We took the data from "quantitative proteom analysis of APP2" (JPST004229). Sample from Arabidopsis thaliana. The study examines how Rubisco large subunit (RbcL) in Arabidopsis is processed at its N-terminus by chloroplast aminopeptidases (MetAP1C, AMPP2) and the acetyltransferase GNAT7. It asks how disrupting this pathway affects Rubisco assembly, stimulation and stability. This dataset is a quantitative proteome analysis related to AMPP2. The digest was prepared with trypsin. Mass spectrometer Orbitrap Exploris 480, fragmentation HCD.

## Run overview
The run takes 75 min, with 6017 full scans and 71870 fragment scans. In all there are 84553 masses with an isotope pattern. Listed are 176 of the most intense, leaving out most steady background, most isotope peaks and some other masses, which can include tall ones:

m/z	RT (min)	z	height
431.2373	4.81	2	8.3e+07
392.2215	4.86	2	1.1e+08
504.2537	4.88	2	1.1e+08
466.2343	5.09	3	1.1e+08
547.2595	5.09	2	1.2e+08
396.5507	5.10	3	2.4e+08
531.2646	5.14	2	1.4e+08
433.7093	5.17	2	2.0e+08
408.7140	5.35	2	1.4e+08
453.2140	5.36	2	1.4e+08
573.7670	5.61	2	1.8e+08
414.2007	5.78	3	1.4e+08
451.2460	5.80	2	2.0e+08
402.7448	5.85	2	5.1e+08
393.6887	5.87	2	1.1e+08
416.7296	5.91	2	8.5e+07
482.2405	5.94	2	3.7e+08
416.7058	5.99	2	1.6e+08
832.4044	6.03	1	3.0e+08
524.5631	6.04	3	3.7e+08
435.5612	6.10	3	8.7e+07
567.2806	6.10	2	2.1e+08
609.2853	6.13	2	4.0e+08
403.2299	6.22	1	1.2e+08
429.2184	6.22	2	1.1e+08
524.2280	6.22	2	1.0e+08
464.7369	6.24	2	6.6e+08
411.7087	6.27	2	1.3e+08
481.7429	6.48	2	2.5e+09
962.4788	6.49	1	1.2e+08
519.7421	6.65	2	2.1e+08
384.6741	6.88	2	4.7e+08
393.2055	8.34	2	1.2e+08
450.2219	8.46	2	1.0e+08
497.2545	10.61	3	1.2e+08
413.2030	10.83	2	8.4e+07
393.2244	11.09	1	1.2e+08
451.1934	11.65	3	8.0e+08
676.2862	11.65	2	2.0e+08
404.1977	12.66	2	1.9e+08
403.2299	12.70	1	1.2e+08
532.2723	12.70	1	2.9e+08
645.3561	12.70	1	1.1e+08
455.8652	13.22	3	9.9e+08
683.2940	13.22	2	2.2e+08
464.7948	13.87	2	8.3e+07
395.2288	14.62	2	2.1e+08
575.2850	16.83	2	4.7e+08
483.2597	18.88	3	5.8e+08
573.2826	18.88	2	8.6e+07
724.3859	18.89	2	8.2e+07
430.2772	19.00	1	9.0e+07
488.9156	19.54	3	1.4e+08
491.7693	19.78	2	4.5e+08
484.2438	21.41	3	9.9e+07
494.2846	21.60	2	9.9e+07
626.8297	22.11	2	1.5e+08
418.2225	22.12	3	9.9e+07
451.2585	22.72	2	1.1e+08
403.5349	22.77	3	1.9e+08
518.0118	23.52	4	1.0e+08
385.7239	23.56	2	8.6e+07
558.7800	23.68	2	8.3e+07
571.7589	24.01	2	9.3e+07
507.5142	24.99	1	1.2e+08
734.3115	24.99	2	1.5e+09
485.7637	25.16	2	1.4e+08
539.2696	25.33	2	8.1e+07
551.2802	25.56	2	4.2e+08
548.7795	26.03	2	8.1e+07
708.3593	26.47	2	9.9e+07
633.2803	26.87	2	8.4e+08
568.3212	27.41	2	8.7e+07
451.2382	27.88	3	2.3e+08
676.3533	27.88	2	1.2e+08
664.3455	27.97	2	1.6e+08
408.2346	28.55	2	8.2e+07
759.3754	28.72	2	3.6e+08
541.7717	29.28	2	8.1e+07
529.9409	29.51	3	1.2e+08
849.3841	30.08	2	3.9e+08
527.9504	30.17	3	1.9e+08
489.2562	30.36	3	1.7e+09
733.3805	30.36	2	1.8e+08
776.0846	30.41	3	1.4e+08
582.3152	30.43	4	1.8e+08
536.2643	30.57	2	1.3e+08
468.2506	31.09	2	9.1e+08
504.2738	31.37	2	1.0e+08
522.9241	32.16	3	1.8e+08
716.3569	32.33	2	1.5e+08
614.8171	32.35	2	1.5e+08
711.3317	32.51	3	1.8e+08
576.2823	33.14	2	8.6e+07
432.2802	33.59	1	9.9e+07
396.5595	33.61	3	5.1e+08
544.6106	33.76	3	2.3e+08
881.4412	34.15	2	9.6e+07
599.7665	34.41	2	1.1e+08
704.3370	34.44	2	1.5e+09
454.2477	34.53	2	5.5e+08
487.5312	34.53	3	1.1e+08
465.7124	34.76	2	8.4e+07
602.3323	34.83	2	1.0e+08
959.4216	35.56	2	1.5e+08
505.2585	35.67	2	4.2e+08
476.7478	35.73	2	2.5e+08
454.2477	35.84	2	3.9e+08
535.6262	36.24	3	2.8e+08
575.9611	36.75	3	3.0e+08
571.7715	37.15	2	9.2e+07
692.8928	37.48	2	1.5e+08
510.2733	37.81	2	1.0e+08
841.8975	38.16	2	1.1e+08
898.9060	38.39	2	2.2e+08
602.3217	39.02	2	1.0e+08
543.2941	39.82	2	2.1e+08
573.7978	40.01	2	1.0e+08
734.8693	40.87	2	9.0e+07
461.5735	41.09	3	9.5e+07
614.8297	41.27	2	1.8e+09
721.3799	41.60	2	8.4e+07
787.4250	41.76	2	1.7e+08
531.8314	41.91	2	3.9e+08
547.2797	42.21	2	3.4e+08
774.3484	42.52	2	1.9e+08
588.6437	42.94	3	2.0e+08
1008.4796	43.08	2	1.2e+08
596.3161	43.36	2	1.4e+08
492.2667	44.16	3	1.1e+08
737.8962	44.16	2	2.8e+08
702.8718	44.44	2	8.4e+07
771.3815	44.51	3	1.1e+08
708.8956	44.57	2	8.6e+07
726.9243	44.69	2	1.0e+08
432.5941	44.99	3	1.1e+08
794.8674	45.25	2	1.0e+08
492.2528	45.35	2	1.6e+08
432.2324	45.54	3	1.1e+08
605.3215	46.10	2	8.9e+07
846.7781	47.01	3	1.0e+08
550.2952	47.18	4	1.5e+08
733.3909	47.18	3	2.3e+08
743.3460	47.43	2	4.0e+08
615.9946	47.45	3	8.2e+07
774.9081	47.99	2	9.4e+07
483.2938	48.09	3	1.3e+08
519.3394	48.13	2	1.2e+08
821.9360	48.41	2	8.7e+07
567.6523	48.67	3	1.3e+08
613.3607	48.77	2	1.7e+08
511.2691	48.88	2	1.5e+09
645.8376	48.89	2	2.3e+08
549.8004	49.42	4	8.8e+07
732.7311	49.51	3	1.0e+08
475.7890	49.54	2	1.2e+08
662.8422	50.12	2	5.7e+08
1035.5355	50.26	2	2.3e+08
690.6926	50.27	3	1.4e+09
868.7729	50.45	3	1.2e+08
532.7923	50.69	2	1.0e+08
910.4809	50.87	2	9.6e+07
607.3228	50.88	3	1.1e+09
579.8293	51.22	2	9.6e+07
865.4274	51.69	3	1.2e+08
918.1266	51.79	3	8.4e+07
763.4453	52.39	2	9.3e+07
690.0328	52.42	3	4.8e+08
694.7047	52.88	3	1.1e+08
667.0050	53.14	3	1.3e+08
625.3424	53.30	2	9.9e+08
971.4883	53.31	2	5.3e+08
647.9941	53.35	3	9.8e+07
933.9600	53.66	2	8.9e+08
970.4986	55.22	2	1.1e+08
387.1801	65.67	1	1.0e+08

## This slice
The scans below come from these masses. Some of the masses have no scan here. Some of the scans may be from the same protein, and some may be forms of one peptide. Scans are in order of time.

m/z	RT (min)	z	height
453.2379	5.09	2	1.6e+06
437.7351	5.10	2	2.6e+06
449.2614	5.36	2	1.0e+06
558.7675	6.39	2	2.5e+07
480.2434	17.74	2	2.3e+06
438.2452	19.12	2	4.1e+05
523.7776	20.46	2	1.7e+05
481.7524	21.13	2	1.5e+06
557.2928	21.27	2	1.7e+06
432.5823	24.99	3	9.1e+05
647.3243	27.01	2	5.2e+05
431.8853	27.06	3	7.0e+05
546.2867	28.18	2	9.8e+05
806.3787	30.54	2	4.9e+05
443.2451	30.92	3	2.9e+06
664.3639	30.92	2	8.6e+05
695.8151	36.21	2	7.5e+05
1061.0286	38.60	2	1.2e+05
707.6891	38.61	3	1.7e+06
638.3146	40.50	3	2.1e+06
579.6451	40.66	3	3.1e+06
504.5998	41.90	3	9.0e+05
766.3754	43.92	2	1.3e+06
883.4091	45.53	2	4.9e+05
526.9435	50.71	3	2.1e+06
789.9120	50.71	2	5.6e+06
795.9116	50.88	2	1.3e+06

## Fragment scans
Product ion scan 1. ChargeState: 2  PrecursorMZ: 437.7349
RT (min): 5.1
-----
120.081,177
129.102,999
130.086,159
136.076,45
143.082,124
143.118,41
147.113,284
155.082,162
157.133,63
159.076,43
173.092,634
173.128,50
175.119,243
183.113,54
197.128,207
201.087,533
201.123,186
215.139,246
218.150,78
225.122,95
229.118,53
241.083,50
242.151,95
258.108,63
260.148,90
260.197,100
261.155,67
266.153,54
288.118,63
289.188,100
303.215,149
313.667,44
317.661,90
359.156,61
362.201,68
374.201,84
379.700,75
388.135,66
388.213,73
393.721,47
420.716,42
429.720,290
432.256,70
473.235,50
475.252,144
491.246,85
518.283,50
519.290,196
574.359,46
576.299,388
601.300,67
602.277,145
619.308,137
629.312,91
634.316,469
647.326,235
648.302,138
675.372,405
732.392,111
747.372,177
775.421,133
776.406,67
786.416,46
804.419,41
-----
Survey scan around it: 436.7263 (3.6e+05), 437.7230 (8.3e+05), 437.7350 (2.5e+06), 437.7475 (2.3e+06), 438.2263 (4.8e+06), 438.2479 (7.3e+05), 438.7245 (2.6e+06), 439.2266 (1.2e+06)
Interpreted peaks: 147.11 y(1), 261.16 y(2), 362.20 y(3), 491.25 y(4), 619.31 y(5), 732.39 y(6), 143.08 b(2), 129.10 y(1)-H2O, 130.09 y(1)-NH3, 473.24 y(4)-H2O, 601.30 y(5)-H2O, 602.28 y(5)-NH3
Putative IDs:
1. AALQETNK (90%)
Probable second peptide in the scan: AEVTGEAAK [z=2] - 201.09 b(2), 218.15 y(2), 289.19 y(3), 475.25 y(5), 576.30 y(6), 675.37 y(7)

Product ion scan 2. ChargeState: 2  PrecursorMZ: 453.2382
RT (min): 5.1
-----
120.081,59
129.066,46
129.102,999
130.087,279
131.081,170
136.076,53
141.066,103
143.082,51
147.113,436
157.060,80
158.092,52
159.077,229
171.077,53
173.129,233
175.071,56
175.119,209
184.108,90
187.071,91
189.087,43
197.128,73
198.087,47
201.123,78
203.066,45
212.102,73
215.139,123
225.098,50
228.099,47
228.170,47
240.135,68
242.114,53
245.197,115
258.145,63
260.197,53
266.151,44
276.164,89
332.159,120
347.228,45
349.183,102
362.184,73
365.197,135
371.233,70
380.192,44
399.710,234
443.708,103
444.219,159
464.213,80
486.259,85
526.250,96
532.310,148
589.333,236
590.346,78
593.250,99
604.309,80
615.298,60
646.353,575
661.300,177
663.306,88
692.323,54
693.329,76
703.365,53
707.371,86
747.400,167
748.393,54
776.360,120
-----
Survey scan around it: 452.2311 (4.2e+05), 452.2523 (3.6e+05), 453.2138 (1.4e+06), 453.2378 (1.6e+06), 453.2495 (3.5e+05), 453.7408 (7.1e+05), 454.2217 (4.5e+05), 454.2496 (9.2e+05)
Interpreted peaks: 147.11 y(1), 260.20 y(2), 347.23 y(3), 532.31 y(6), 589.33 y(7), 646.35 y(8), 747.40 y(9), 159.08 b(2), 129.10 y(1)-H2O, 130.09 y(1)-NH3, 258.15 y(6)-NH3++, 365.20 y(9)-H2O++, 141.07 b(2)-H2O, 242.11 b(3)-H2O, 131.08 a(2)
Putative IDs:
1. ASTGGGGASLK (99%)

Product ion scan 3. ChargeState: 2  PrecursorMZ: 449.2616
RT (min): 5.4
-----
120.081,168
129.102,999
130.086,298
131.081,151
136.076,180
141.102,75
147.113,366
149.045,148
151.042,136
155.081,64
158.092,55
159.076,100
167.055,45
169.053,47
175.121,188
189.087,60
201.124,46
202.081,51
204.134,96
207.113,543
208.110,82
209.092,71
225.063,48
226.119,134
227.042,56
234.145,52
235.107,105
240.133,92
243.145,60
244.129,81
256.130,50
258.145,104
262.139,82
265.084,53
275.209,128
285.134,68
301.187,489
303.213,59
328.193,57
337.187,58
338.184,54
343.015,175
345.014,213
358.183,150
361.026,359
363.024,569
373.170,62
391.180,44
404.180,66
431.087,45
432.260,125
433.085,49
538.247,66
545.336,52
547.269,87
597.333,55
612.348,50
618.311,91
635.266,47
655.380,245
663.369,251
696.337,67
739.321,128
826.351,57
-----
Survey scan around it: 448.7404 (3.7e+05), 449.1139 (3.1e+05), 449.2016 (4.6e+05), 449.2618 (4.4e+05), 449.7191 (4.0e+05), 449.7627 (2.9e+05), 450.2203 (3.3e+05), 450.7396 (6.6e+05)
Interpreted peaks: 147.11 y(1), 204.13 y(2), 301.19 y(3), 655.38 y(7), 328.19 y(7)++, 243.15 b(2), 597.33 b(6), 129.10 y(1)-H2O, 130.09 y(1)-NH3, 226.12 b(2)-NH3, 240.13 int. ASV-H2O, 256.13 int. PAS, 258.15 int. ASV
Putative IDs:
1. KNPASVPGK (98%)

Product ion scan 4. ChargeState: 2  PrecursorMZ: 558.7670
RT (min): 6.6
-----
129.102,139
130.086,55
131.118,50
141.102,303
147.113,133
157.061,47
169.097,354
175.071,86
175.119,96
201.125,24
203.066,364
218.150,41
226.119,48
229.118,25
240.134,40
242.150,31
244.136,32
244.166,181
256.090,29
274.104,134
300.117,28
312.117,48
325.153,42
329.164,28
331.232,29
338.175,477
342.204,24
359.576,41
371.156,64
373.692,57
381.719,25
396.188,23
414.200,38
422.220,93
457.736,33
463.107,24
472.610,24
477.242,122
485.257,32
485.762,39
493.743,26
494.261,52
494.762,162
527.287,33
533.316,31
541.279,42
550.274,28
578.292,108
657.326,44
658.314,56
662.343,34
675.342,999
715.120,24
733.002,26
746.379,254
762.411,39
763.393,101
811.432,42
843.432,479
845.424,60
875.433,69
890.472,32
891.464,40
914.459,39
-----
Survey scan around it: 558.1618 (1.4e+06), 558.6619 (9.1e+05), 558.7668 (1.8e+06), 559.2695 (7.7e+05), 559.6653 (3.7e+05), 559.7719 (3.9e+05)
Interpreted peaks: 175.12 y(1), 477.24 y(4), 578.29 y(5), 675.34 y(6), 338.18 y(6)++, 746.38 y(7), 373.69 y(7)++, 843.43 y(8), 422.22 y(8)++, 457.74 y(9)++, 203.07 b(2), 274.10 b(3), 371.16 b(4), 657.33 y(6)-H2O, 658.31 y(6)-NH3, 256.09 b(3)-H2O, 175.07 a(2), 141.10 int. AP-CO, 169.10 int. AP, 240.13 int. APA, 414.20 int. PTSQ
Putative IDs:
1. SDAPAPTSQSR (99%)

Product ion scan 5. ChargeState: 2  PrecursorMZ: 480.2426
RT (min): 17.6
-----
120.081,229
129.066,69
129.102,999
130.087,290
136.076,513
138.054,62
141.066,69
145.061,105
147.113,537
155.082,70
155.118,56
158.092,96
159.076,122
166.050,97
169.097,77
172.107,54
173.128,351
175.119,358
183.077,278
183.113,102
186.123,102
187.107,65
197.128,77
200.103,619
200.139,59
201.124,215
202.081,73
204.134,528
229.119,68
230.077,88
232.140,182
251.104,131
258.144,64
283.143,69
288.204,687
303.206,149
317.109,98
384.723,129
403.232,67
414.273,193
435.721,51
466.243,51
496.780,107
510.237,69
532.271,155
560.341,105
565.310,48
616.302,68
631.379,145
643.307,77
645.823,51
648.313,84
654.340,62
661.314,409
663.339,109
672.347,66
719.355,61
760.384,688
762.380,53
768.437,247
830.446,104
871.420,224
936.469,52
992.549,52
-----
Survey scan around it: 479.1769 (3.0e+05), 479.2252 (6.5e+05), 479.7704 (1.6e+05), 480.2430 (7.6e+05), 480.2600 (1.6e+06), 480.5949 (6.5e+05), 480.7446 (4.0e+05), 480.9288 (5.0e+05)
Interpreted peaks: 175.12 y(1), 288.20 y(2), 403.23 y(3), 532.27 y(4), 661.31 y(5), 760.38 y(6), 200.10 b(2), 158.09 y(1)-NH3, 643.31 y(5)-H2O, 871.42 y(7)-NH3, 435.72 y(7)-H2O++, 183.08 b(2)-NH3, 172.11 a(2)
Putative IDs:
1. AQVEEDLR (99%)

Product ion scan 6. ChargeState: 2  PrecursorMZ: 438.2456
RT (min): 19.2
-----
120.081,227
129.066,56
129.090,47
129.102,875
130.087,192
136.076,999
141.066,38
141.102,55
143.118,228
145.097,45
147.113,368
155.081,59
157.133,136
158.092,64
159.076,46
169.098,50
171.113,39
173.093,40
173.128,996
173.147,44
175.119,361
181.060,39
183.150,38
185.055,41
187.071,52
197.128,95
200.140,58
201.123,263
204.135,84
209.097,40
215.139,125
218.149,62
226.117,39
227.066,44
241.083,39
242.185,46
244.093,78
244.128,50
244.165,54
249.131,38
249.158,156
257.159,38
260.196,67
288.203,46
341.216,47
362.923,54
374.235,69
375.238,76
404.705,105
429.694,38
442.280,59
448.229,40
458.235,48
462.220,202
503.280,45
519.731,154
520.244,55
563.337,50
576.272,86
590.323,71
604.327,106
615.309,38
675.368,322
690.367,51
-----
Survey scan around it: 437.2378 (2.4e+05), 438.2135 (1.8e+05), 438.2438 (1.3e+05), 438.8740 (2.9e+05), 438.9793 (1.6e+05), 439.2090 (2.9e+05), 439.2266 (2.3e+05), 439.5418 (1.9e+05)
Interpreted peaks: 147.11 y(1), 260.20 y(2), 374.24 y(3), 503.28 y(4), 604.33 y(5), 675.37 y(6), 201.12 b(2), 129.10 y(1)-H2O, 130.09 y(1)-NH3, 242.19 y(2)-H2O, 173.13 a(2), 244.17 a(3)
Putative IDs:
1. SLATENLK (99%)

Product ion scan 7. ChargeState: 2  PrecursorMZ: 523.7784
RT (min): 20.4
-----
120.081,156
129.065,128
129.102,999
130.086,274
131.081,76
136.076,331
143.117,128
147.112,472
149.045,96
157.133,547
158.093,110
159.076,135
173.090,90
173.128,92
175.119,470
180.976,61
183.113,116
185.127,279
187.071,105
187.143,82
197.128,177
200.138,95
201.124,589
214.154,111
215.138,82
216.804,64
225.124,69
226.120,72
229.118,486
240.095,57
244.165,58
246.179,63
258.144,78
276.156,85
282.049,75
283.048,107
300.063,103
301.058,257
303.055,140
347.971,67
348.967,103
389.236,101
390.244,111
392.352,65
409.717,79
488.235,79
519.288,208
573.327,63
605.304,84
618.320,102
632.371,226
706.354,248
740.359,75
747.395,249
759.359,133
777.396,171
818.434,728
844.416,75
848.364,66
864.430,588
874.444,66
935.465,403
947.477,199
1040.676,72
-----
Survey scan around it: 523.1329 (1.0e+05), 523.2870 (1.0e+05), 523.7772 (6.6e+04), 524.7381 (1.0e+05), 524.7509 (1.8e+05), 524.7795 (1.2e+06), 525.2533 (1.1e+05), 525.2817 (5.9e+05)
Interpreted peaks: 175.12 y(1), 390.24 y(3), 519.29 y(4), 632.37 y(5), 747.40 y(6), 818.43 y(7), 409.72 y(7)++, 947.48 y(8), 229.12 b(2), 158.09 y(1)-NH3, 201.12 a(2)
Putative IDs:
1. VEADIESKR (99%)

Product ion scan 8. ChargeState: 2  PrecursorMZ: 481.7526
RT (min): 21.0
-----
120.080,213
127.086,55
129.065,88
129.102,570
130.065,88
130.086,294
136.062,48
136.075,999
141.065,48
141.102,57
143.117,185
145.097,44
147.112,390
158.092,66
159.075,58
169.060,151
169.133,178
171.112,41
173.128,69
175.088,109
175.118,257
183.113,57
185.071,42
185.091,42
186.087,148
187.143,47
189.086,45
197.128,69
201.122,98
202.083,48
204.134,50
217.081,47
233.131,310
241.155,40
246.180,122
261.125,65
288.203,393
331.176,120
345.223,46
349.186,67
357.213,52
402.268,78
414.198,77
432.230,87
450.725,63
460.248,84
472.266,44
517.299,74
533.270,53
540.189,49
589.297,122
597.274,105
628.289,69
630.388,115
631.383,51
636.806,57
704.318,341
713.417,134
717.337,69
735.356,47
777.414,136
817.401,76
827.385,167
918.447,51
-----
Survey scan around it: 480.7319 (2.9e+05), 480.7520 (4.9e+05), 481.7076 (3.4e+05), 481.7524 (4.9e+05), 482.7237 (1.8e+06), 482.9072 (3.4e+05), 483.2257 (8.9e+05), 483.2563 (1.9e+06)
Interpreted peaks: 147.11 y(1), 246.18 y(2), 402.27 y(4), 517.30 y(5), 630.39 y(6), 777.41 y(7), 186.09 b(2), 717.34 b(7), 129.10 y(1)-H2O, 130.09 y(1)-NH3, 713.42 y(7)-CH4SO, 169.06 b(2)-NH3, 158.09 a(2)
Putative IDs:
1. GQM[+15.9949]LDGVVK (99%)

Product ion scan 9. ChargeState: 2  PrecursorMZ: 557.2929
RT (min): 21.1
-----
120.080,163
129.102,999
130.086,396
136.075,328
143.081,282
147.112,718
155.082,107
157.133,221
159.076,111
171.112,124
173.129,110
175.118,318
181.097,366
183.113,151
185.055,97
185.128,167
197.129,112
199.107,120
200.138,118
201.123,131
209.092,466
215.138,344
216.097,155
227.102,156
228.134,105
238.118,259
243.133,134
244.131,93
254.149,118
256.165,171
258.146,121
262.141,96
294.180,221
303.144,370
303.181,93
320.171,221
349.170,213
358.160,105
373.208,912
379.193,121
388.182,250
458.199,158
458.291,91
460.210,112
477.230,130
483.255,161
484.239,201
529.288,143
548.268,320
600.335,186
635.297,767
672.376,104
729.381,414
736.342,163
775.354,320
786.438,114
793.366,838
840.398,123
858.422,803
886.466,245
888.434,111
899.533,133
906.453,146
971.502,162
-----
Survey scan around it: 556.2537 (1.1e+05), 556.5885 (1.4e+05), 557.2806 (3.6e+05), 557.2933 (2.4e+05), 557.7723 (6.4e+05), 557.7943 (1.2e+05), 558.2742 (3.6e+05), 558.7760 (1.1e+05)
Interpreted peaks: 147.11 y(1), 373.21 y(3), 600.34 y(5), 729.38 y(6), 858.42 y(7), 971.50 y(8), 143.08 b(2), 256.17 b(3), 129.10 y(1)-H2O, 130.09 y(1)-NH3, 258.15 y(2)-H2O, 483.26 y(4)-H2O, 484.24 y(4)-NH3, 358.16 int. EEV
Putative IDs:
1. AAIEEVQPEK (99%)

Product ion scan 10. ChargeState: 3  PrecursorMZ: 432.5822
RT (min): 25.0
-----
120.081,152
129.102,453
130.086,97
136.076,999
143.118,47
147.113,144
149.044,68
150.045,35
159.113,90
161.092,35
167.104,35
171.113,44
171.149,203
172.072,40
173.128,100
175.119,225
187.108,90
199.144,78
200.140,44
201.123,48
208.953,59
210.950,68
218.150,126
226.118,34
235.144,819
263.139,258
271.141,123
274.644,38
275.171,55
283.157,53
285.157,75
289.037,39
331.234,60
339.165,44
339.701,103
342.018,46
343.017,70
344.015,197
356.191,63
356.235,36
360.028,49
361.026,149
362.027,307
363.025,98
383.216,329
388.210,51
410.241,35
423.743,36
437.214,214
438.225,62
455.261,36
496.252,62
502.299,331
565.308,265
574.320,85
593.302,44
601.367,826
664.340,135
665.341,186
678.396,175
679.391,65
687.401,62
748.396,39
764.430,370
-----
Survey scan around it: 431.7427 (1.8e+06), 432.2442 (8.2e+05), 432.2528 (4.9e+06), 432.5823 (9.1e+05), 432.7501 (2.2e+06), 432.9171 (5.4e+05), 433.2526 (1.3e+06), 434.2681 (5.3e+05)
Interpreted peaks: 147.11 y(1), 218.15 y(2), 275.17 y(3), 574.32 y(6), 687.40 y(7), 496.25 b(4), 129.10 y(1)-H2O, 130.09 y(1)-NH3, 200.14 y(2)-H2O, 201.12 y(2)-NH3
Putative IDs:
1. KTEHLLALDGAK (90%)

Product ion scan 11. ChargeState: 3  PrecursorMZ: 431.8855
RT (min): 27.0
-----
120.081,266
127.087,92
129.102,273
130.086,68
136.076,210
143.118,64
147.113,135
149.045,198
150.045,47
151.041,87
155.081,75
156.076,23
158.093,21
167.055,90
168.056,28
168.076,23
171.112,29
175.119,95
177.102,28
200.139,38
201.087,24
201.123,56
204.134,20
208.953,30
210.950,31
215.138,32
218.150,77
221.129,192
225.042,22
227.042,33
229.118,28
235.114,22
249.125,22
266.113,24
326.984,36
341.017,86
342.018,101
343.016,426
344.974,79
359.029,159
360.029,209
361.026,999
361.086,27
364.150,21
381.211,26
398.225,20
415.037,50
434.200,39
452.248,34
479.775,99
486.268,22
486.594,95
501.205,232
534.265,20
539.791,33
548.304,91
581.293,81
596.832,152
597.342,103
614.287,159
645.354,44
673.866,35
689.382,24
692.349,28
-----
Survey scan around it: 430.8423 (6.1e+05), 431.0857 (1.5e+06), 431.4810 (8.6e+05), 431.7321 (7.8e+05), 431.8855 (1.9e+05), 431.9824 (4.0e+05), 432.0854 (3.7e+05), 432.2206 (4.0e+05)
Interpreted peaks: 147.11 y(1), 218.15 y(2), 381.21 y(3), 452.25 y(4), 581.29 y(5), 501.21 b(4), 614.29 b(5), 129.10 y(1)-H2O, 130.09 y(1)-NH3, 200.14 y(2)-H2O, 201.12 y(2)-NH3, 136.08 Y immonium
Putative IDs:
1. NRDDLVEAYAK (99%)

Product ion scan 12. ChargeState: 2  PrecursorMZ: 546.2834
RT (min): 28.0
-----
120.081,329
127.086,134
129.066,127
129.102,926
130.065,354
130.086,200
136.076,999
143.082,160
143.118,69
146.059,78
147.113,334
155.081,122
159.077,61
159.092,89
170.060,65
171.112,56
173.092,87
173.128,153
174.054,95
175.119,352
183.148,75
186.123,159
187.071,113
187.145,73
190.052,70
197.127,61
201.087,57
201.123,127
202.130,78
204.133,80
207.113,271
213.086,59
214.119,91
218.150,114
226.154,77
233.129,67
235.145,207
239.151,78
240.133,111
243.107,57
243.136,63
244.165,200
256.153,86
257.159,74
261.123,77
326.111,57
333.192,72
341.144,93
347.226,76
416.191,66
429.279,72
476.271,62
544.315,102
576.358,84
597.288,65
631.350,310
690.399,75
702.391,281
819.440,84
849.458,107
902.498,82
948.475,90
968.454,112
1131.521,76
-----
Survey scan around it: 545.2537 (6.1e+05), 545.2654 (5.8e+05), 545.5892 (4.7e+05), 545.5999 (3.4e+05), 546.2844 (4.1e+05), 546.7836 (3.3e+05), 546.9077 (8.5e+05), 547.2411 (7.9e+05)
Interpreted peaks: 175.12 y(1), 544.32 y(6), 631.35 y(7), 702.39 y(8), 849.46 y(9), 129.07 b(2), 243.11 b(3), 120.08 F immonium
Putative IDs:
1. GANFASGAAGIR (99%)

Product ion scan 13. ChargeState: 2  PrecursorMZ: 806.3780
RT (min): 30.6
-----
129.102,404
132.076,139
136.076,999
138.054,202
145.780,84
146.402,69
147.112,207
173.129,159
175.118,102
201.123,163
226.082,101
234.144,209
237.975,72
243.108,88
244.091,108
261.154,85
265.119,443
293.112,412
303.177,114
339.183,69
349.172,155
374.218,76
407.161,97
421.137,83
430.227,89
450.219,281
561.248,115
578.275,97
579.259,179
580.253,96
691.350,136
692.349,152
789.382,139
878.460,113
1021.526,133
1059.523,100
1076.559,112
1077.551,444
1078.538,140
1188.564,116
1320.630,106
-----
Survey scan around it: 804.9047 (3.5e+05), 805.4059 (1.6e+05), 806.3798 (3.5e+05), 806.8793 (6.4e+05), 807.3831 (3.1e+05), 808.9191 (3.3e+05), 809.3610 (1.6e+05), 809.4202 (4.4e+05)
Interpreted peaks: 147.11 y(1), 234.14 y(2), 349.17 y(3), 450.22 y(4), 579.26 y(5), 692.35 y(6), 1077.55 y(10), 293.11 b(2), 407.16 b(3), 129.10 y(1)-H2O, 561.25 y(5)-H2O, 1059.52 y(10)-H2O, 1188.56 y(11)-NH3, 265.12 a(2), 226.08 int. EN-H2O, 243.11 int. NQ, 244.09 int. EN, 136.08 Y immonium
Putative IDs:
1. YENQGTNLLQ[+0.9840]TDSK (70%)
2. YENQGTN[+0.9840]LLQTDSK (25%)
The doubt is over which residue is modified.

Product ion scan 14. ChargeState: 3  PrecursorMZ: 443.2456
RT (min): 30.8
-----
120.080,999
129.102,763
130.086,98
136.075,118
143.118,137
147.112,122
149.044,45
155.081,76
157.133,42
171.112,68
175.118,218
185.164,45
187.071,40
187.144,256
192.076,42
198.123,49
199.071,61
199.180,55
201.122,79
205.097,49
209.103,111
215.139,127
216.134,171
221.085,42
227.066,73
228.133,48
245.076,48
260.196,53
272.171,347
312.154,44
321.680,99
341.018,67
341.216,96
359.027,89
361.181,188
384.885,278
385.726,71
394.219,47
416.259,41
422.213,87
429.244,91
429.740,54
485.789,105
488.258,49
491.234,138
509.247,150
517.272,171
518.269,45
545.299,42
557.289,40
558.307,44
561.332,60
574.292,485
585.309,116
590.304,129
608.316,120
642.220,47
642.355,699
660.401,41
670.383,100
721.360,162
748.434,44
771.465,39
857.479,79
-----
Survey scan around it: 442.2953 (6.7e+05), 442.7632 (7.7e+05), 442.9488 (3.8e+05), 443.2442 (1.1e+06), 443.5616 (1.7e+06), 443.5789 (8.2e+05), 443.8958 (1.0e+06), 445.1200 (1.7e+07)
Interpreted peaks: 175.12 y(1), 416.26 y(3), 545.30 y(4), 642.36 y(5), 321.68 y(5)++, 385.73 y(6)++, 857.48 y(7), 429.24 y(7)++, 485.79 y(8)++, 245.08 b(2), 227.07 b(2)-H2O
Putative IDs:
1. EDLLSKPEQIR (99%)

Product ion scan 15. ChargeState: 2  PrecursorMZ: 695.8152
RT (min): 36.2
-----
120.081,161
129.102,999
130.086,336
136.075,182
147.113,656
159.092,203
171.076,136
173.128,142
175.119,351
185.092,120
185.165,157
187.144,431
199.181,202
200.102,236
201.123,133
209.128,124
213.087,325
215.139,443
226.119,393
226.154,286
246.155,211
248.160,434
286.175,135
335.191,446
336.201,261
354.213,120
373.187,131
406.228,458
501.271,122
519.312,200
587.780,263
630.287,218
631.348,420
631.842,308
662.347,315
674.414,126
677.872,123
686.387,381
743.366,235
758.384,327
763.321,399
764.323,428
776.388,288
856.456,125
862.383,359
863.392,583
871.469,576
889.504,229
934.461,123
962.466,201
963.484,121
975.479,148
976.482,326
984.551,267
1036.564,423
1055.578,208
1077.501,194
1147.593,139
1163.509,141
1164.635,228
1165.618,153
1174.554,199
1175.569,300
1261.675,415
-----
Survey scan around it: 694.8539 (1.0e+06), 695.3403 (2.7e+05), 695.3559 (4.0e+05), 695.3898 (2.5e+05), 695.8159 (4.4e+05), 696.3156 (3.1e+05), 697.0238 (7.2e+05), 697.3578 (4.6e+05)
Interpreted peaks: 175.12 y(1), 246.16 y(2), 662.35 y(6), 776.39 y(7), 962.47 y(8), 1077.50 y(9), 1174.55 y(10), 587.78 y(10)++, 758.38 y(7)-H2O, 159.09 W immonium
Putative IDs:
1. ESPDWNSLSEAR (90%)

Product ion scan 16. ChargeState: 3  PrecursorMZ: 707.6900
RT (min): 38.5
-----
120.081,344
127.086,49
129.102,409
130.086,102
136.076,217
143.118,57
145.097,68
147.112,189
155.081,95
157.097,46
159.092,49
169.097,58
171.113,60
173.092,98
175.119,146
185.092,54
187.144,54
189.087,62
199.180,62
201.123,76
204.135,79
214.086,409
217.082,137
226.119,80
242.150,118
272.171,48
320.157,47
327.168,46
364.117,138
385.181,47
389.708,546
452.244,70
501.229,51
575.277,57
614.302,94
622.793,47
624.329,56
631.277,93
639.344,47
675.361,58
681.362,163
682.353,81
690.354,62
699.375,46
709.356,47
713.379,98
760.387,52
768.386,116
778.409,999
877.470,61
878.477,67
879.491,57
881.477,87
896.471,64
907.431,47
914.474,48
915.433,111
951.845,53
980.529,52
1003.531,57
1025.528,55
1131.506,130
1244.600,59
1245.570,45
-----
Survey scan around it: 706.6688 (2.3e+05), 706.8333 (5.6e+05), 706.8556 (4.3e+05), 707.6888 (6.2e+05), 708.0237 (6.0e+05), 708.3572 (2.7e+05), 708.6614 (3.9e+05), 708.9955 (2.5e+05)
Interpreted peaks: 147.11 y(1), 204.14 y(2), 452.24 y(4), 624.33 y(6), 681.36 y(7), 778.41 y(8), 389.71 y(8)++, 877.47 y(9), 879.49 y(17)++, 217.08 b(2), 364.12 b(3), 631.28 b(6), 1131.51 b(10), 1244.60 b(11), 622.79 b(11)++, 129.10 y(1)-H2O, 130.09 y(1)-NH3, 760.39 y(8)-H2O, 189.09 a(2), 127.09 int. PG-CO, 143.12 int. AV-CO, 145.10 int. AT-CO, 155.08 int. PG, 169.10 int. PA, 171.11 int. AV, 173.09 int. AT, 226.12 int. PGA, 327.17 int. PGAT, 501.23 int. KNEE, 639.34 int. PAVKNE, 120.08 F immonium, 878.48 y(9) isotope
Putative IDs:
1. SEM[+15.9949]PAVKNEELVPGATFTGK (99%)

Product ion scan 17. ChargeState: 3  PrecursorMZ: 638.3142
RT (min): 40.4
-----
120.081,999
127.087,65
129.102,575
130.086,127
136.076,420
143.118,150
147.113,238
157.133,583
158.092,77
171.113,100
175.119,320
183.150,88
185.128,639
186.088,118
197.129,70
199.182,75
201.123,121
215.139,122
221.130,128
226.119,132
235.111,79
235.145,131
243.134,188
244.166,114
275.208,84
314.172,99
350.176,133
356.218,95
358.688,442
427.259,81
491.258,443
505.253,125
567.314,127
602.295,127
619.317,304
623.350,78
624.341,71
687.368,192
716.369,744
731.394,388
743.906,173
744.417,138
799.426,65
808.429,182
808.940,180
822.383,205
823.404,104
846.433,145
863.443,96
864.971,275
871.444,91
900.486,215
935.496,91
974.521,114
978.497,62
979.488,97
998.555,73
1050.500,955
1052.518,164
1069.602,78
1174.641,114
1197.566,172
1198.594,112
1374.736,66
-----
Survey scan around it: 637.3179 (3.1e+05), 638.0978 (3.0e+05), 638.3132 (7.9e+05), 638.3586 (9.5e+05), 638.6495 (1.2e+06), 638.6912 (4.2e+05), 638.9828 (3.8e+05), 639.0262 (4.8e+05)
Interpreted peaks: 175.12 y(1), 491.26 y(5), 619.32 y(6), 716.37 y(7), 358.69 y(7)++, 863.44 y(8), 186.09 b(2), 505.25 b(4), 602.30 b(5), 822.38 b(7), 1050.50 b(9), 1197.57 b(10), 350.18 y(7)-NH3++, 158.09 a(2), 143.12 int. GI-CO, 171.11 int. GI, 226.12 int. PQ, 120.08 F immonium, 136.08 Y immonium
Putative IDs:
1. ANYRPYGIDFPQGTTGR (99%)

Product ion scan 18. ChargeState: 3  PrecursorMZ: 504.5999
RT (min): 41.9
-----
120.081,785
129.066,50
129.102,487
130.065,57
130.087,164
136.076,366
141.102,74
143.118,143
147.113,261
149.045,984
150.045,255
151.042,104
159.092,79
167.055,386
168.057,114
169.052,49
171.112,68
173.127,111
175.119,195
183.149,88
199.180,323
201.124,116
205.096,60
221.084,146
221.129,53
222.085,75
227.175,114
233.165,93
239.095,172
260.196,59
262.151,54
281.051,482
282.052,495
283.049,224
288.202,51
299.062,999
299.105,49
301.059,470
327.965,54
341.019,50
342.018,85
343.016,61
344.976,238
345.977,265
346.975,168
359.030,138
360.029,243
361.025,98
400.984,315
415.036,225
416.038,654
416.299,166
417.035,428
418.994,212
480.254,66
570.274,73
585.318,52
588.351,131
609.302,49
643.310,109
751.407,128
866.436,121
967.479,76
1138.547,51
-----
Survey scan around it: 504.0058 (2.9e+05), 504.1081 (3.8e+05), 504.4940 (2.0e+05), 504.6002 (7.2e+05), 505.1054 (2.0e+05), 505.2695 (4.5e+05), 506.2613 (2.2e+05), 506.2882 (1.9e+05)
Interpreted peaks: 147.11 y(1), 416.30 y(3), 588.35 y(5), 751.41 y(6), 866.44 y(7), 967.48 y(8), 1138.55 y(10), 643.31 y(11)++, 227.18 b(2), 129.10 y(1)-H2O, 130.09 y(1)-NH3, 199.18 a(2), 120.08 F immonium, 136.08 Y immonium
Putative IDs:
1. LLFGNTDYGDLRK (99%)

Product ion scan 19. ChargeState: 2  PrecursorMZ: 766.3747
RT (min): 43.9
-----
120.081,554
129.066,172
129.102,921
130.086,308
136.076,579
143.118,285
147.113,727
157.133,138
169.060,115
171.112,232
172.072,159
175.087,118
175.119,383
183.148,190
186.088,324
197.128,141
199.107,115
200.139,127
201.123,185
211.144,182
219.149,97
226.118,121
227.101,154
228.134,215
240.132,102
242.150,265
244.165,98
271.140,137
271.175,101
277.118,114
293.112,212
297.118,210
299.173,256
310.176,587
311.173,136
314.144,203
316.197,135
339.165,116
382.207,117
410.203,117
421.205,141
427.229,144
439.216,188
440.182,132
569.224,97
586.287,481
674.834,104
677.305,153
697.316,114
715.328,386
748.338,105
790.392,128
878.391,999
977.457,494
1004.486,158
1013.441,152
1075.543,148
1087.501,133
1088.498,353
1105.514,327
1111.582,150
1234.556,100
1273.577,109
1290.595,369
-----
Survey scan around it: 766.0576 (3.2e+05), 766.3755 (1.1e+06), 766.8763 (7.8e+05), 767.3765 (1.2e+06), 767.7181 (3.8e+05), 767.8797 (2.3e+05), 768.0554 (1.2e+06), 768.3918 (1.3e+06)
Interpreted peaks: 147.11 y(1), 310.18 y(2), 439.22 y(3), 586.29 y(4), 715.33 y(5), 878.39 y(6), 977.46 y(7), 1105.51 y(8), 1290.60 y(10), 129.07 b(2), 242.15 b(3), 299.17 b(4), 427.23 b(5), 129.10 y(1)-H2O, 130.09 y(1)-NH3, 421.21 y(3)-H2O, 697.32 y(5)-H2O, 1087.50 y(8)-H2O, 1088.50 y(8)-NH3, 1273.58 y(10)-NH3, 410.20 b(5)-NH3, 271.18 a(4), 143.12 int. GL-CO, 171.11 int. GL, 186.09 int. GQ, 200.14 int. QV-CO, 228.13 int. QV, 277.12 int. EF, 293.11 int. YE, 314.14 int. GQQ, 440.18 int. YEF, 569.22 int. YEFE, 120.08 F immonium, 136.08 Y immonium
Putative IDs:
1. AGLGQQVYEFEYK (99%)

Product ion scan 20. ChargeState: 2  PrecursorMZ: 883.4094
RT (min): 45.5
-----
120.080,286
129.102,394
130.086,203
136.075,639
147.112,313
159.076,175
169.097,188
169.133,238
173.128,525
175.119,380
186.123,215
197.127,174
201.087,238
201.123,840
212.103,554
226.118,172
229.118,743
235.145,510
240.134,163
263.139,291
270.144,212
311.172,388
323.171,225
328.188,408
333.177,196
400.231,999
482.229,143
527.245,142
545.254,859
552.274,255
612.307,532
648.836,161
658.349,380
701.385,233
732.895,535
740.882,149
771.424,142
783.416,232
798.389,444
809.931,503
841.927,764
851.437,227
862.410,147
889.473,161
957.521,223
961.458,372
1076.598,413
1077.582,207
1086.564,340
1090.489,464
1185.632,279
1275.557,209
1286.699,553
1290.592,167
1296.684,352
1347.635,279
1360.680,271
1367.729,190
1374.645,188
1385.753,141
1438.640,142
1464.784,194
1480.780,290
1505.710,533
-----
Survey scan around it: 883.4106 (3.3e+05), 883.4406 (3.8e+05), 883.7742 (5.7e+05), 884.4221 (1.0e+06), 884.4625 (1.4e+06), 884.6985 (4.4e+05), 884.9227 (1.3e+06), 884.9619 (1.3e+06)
Interpreted peaks: 147.11 y(1), 552.27 y(4), 862.41 y(6), 1438.64 y(11), 229.12 b(2), 328.19 b(3), 129.10 y(1)-H2O, 130.09 y(1)-NH3, 1275.56 y(10)-CH4SO, 201.12 a(2), 120.08 F immonium, 136.08 Y immonium
Putative IDs:
1. DLVVDM[+15.9949]TNFYNQYK (90%)

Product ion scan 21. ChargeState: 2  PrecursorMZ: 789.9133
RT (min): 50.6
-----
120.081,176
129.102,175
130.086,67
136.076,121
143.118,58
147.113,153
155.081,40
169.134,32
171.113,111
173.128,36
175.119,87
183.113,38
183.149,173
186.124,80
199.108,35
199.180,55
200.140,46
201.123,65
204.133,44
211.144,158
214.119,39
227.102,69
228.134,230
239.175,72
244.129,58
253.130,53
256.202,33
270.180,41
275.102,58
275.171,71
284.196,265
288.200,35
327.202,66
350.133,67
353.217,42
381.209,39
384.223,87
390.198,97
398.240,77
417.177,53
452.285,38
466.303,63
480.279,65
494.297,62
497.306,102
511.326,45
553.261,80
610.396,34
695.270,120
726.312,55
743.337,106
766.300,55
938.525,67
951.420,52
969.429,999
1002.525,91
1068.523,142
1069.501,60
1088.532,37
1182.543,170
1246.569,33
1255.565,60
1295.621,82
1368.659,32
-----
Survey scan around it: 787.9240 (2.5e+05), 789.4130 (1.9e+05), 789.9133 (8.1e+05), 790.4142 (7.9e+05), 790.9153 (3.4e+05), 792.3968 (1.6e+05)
Interpreted peaks: 147.11 y(1), 204.13 y(2), 275.17 y(3), 390.20 y(4), 553.26 y(5), 743.34 y(6), 969.43 y(8), 1182.54 y(10), 1295.62 y(11), 171.11 b(2), 284.20 b(3), 511.33 b(5), 610.40 b(6), 129.10 y(1)-H2O, 130.09 y(1)-NH3, 186.12 y(2)-H2O, 726.31 y(6)-NH3, 951.42 y(8)-H2O, 494.30 b(5)-NH3, 143.12 a(2), 256.20 a(3), 199.11 int. PE-CO, 200.14 int. IN-CO, 214.12 int. NV, 227.10 int. PE, 228.13 int. IN, 327.20 int. INV, 350.13 int. YDA, 398.24 int. GIIN, 417.18 int. PEW[+3.9949], 695.27 int. PEW[+3.9949]YD, 766.30 int. PEW[+3.9949]YDA, 136.08 Y immonium
Putative IDs:
1. IGIINVPEW[+3.9949]YDAGK (90%)

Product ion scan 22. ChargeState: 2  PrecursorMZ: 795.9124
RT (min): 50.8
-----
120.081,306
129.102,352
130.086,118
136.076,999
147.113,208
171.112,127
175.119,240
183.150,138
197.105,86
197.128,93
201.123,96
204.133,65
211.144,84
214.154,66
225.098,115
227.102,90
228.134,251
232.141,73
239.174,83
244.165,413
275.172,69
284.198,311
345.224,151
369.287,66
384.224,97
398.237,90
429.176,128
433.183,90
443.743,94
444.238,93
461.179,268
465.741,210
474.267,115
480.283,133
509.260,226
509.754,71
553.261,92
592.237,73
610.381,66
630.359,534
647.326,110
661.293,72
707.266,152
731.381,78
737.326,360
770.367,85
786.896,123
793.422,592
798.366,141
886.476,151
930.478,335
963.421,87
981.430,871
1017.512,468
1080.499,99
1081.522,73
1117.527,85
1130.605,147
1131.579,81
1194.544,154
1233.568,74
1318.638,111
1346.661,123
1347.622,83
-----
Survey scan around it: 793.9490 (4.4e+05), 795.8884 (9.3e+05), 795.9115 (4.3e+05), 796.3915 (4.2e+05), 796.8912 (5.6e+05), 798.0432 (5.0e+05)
Compared with scan 21, this peptide measures about 12.00 Da heavier. Recurring here: that scan's b(2), b(3), y(1), y(2), y(3) and y(5). Shifted by that mass: that scan's y(8) to 981.43, y(10) to 1194.54.
Interpreted peaks: 147.11 y(1), 204.13 y(2), 275.17 y(3), 553.26 y(5), 981.43 y(8), 1080.50 y(9), 1194.54 y(10), 171.11 b(2), 284.20 b(3), 129.10 y(1)-H2O, 130.09 y(1)-NH3, 737.33 y(6)-H2O, 963.42 y(8)-H2O, 786.90 precursor-H2O++, 398.24 int. GIIN, 429.18 int. PEW[+15.9949], 592.24 int. PEW[+15.9949]Y, 707.27 int. PEW[+15.9949]YD, 136.08 Y immonium
Putative IDs:
1. IGIINVPEW[+15.9949]YDAGK (70%)
2. something else (30%)

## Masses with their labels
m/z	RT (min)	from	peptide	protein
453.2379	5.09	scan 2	ASTGGGGASLK	SDH2-2
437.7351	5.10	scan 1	AALQETNK	hypothetical protein (A0A7G2F3V5)
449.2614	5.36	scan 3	KNPASVPGK	SDH2-2
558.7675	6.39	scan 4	SDAPAPTSQSR	PETs
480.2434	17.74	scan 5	AQVEEDLR	At5g53850
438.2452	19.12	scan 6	SLATENLK	hypothetical protein (A0A7G2F3V5)
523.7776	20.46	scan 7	VEADIESKR	PETs
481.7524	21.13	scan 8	GQM[+15.9949]LDGVVK	PETs
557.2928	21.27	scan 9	AAIEEVQPEK	CYOP
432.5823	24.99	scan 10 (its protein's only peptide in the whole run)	KTEHLLALDGAK	hypothetical protein (A0A7G2DRW8) (rests on one peptide)
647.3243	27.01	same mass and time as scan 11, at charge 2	NRDDLVEAYAK	hypothetical protein (A0A7G2F3V5)
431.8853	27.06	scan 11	NRDDLVEAYAK	hypothetical protein (A0A7G2F3V5)
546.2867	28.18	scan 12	GANFASGAAGIR	hypothetical protein (A0A7G2DZ50)
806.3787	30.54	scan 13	YENQGTNLLQ[+0.9840]TDSK (site uncertain)	GSTF2
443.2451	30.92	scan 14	EDLLSKPEQIR	PETs
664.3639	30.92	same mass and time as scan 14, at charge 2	EDLLSKPEQIR	PETs
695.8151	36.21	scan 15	ESPDWNSLSEAR	CYOP
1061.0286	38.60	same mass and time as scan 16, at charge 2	SEM[+15.9949]PAVKNEELVPGATFTGK	PETs
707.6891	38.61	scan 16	SEM[+15.9949]PAVKNEELVPGATFTGK	PETs
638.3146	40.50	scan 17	ANYRPYGIDFPQGTTGR	hypothetical protein (A0A7G2DZ50)
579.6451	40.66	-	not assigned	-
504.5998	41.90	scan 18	LLFGNTDYGDLRK	At5g53850
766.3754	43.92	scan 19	AGLGQQVYEFEYK	PPD2
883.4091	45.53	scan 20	DLVVDM[+15.9949]TNFYNQYK	SDH2-2 (or a close relative)
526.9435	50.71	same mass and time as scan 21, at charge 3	IGIINVPEW[+3.9949]YDAGK	LHCA4
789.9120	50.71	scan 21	IGIINVPEW[+3.9949]YDAGK	LHCA4
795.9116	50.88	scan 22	IGIINVPEW[+15.9949]YDAGK (uncertain)	LHCA4, if the peptide is right

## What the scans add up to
- Scans 1, 6 and 11: 3 peptides of hypothetical protein (AT9943_LOCUS17657, A0A7G2F3V5). These scans cover residues 588-595, 687-694 and 752-762 of its 948 residues.
- Scans 2, 3 and 20: 3 peptides of Succinate dehydrogenase [ubiquinone] iron-sulfur subunit 2, mitochondrial (SDH2-2, Q8LB02). These scans cover residues 39-49, 145-158 and 167-175 of its 280 residues. 1 of the peptides could also come from a close relative.
- Scans 4, 7, 8, 14 and 16: 5 peptides of Polyprotein of EF-Ts, chloroplastic (PETs, Q9SZD6). These scans cover residues 104-114, 123-142, 191-199, 248-256 and 646-656 of its 953 residues.
- Scans 5 and 18: 2 peptides of Probable bifunctional methylthioribulose-1-phosphate dehydratase/enolase-phosphatase E1 (At5g53850, Q9FN41). These scans cover residues 316-323 and 415-427 of its 507 residues.
- Scans 9 and 15: 2 peptides of Probable cytosolic oligopeptidase A (CYOP, Q949P2). These scans cover residues 90-99 and 121-132 of its 701 residues.
- Scans 12 and 17: 2 peptides of hypothetical protein (AT9943_LOCUS2847, A0A7G2DZ50). These scans cover residues 168-184 and 219-230 of its 481 residues.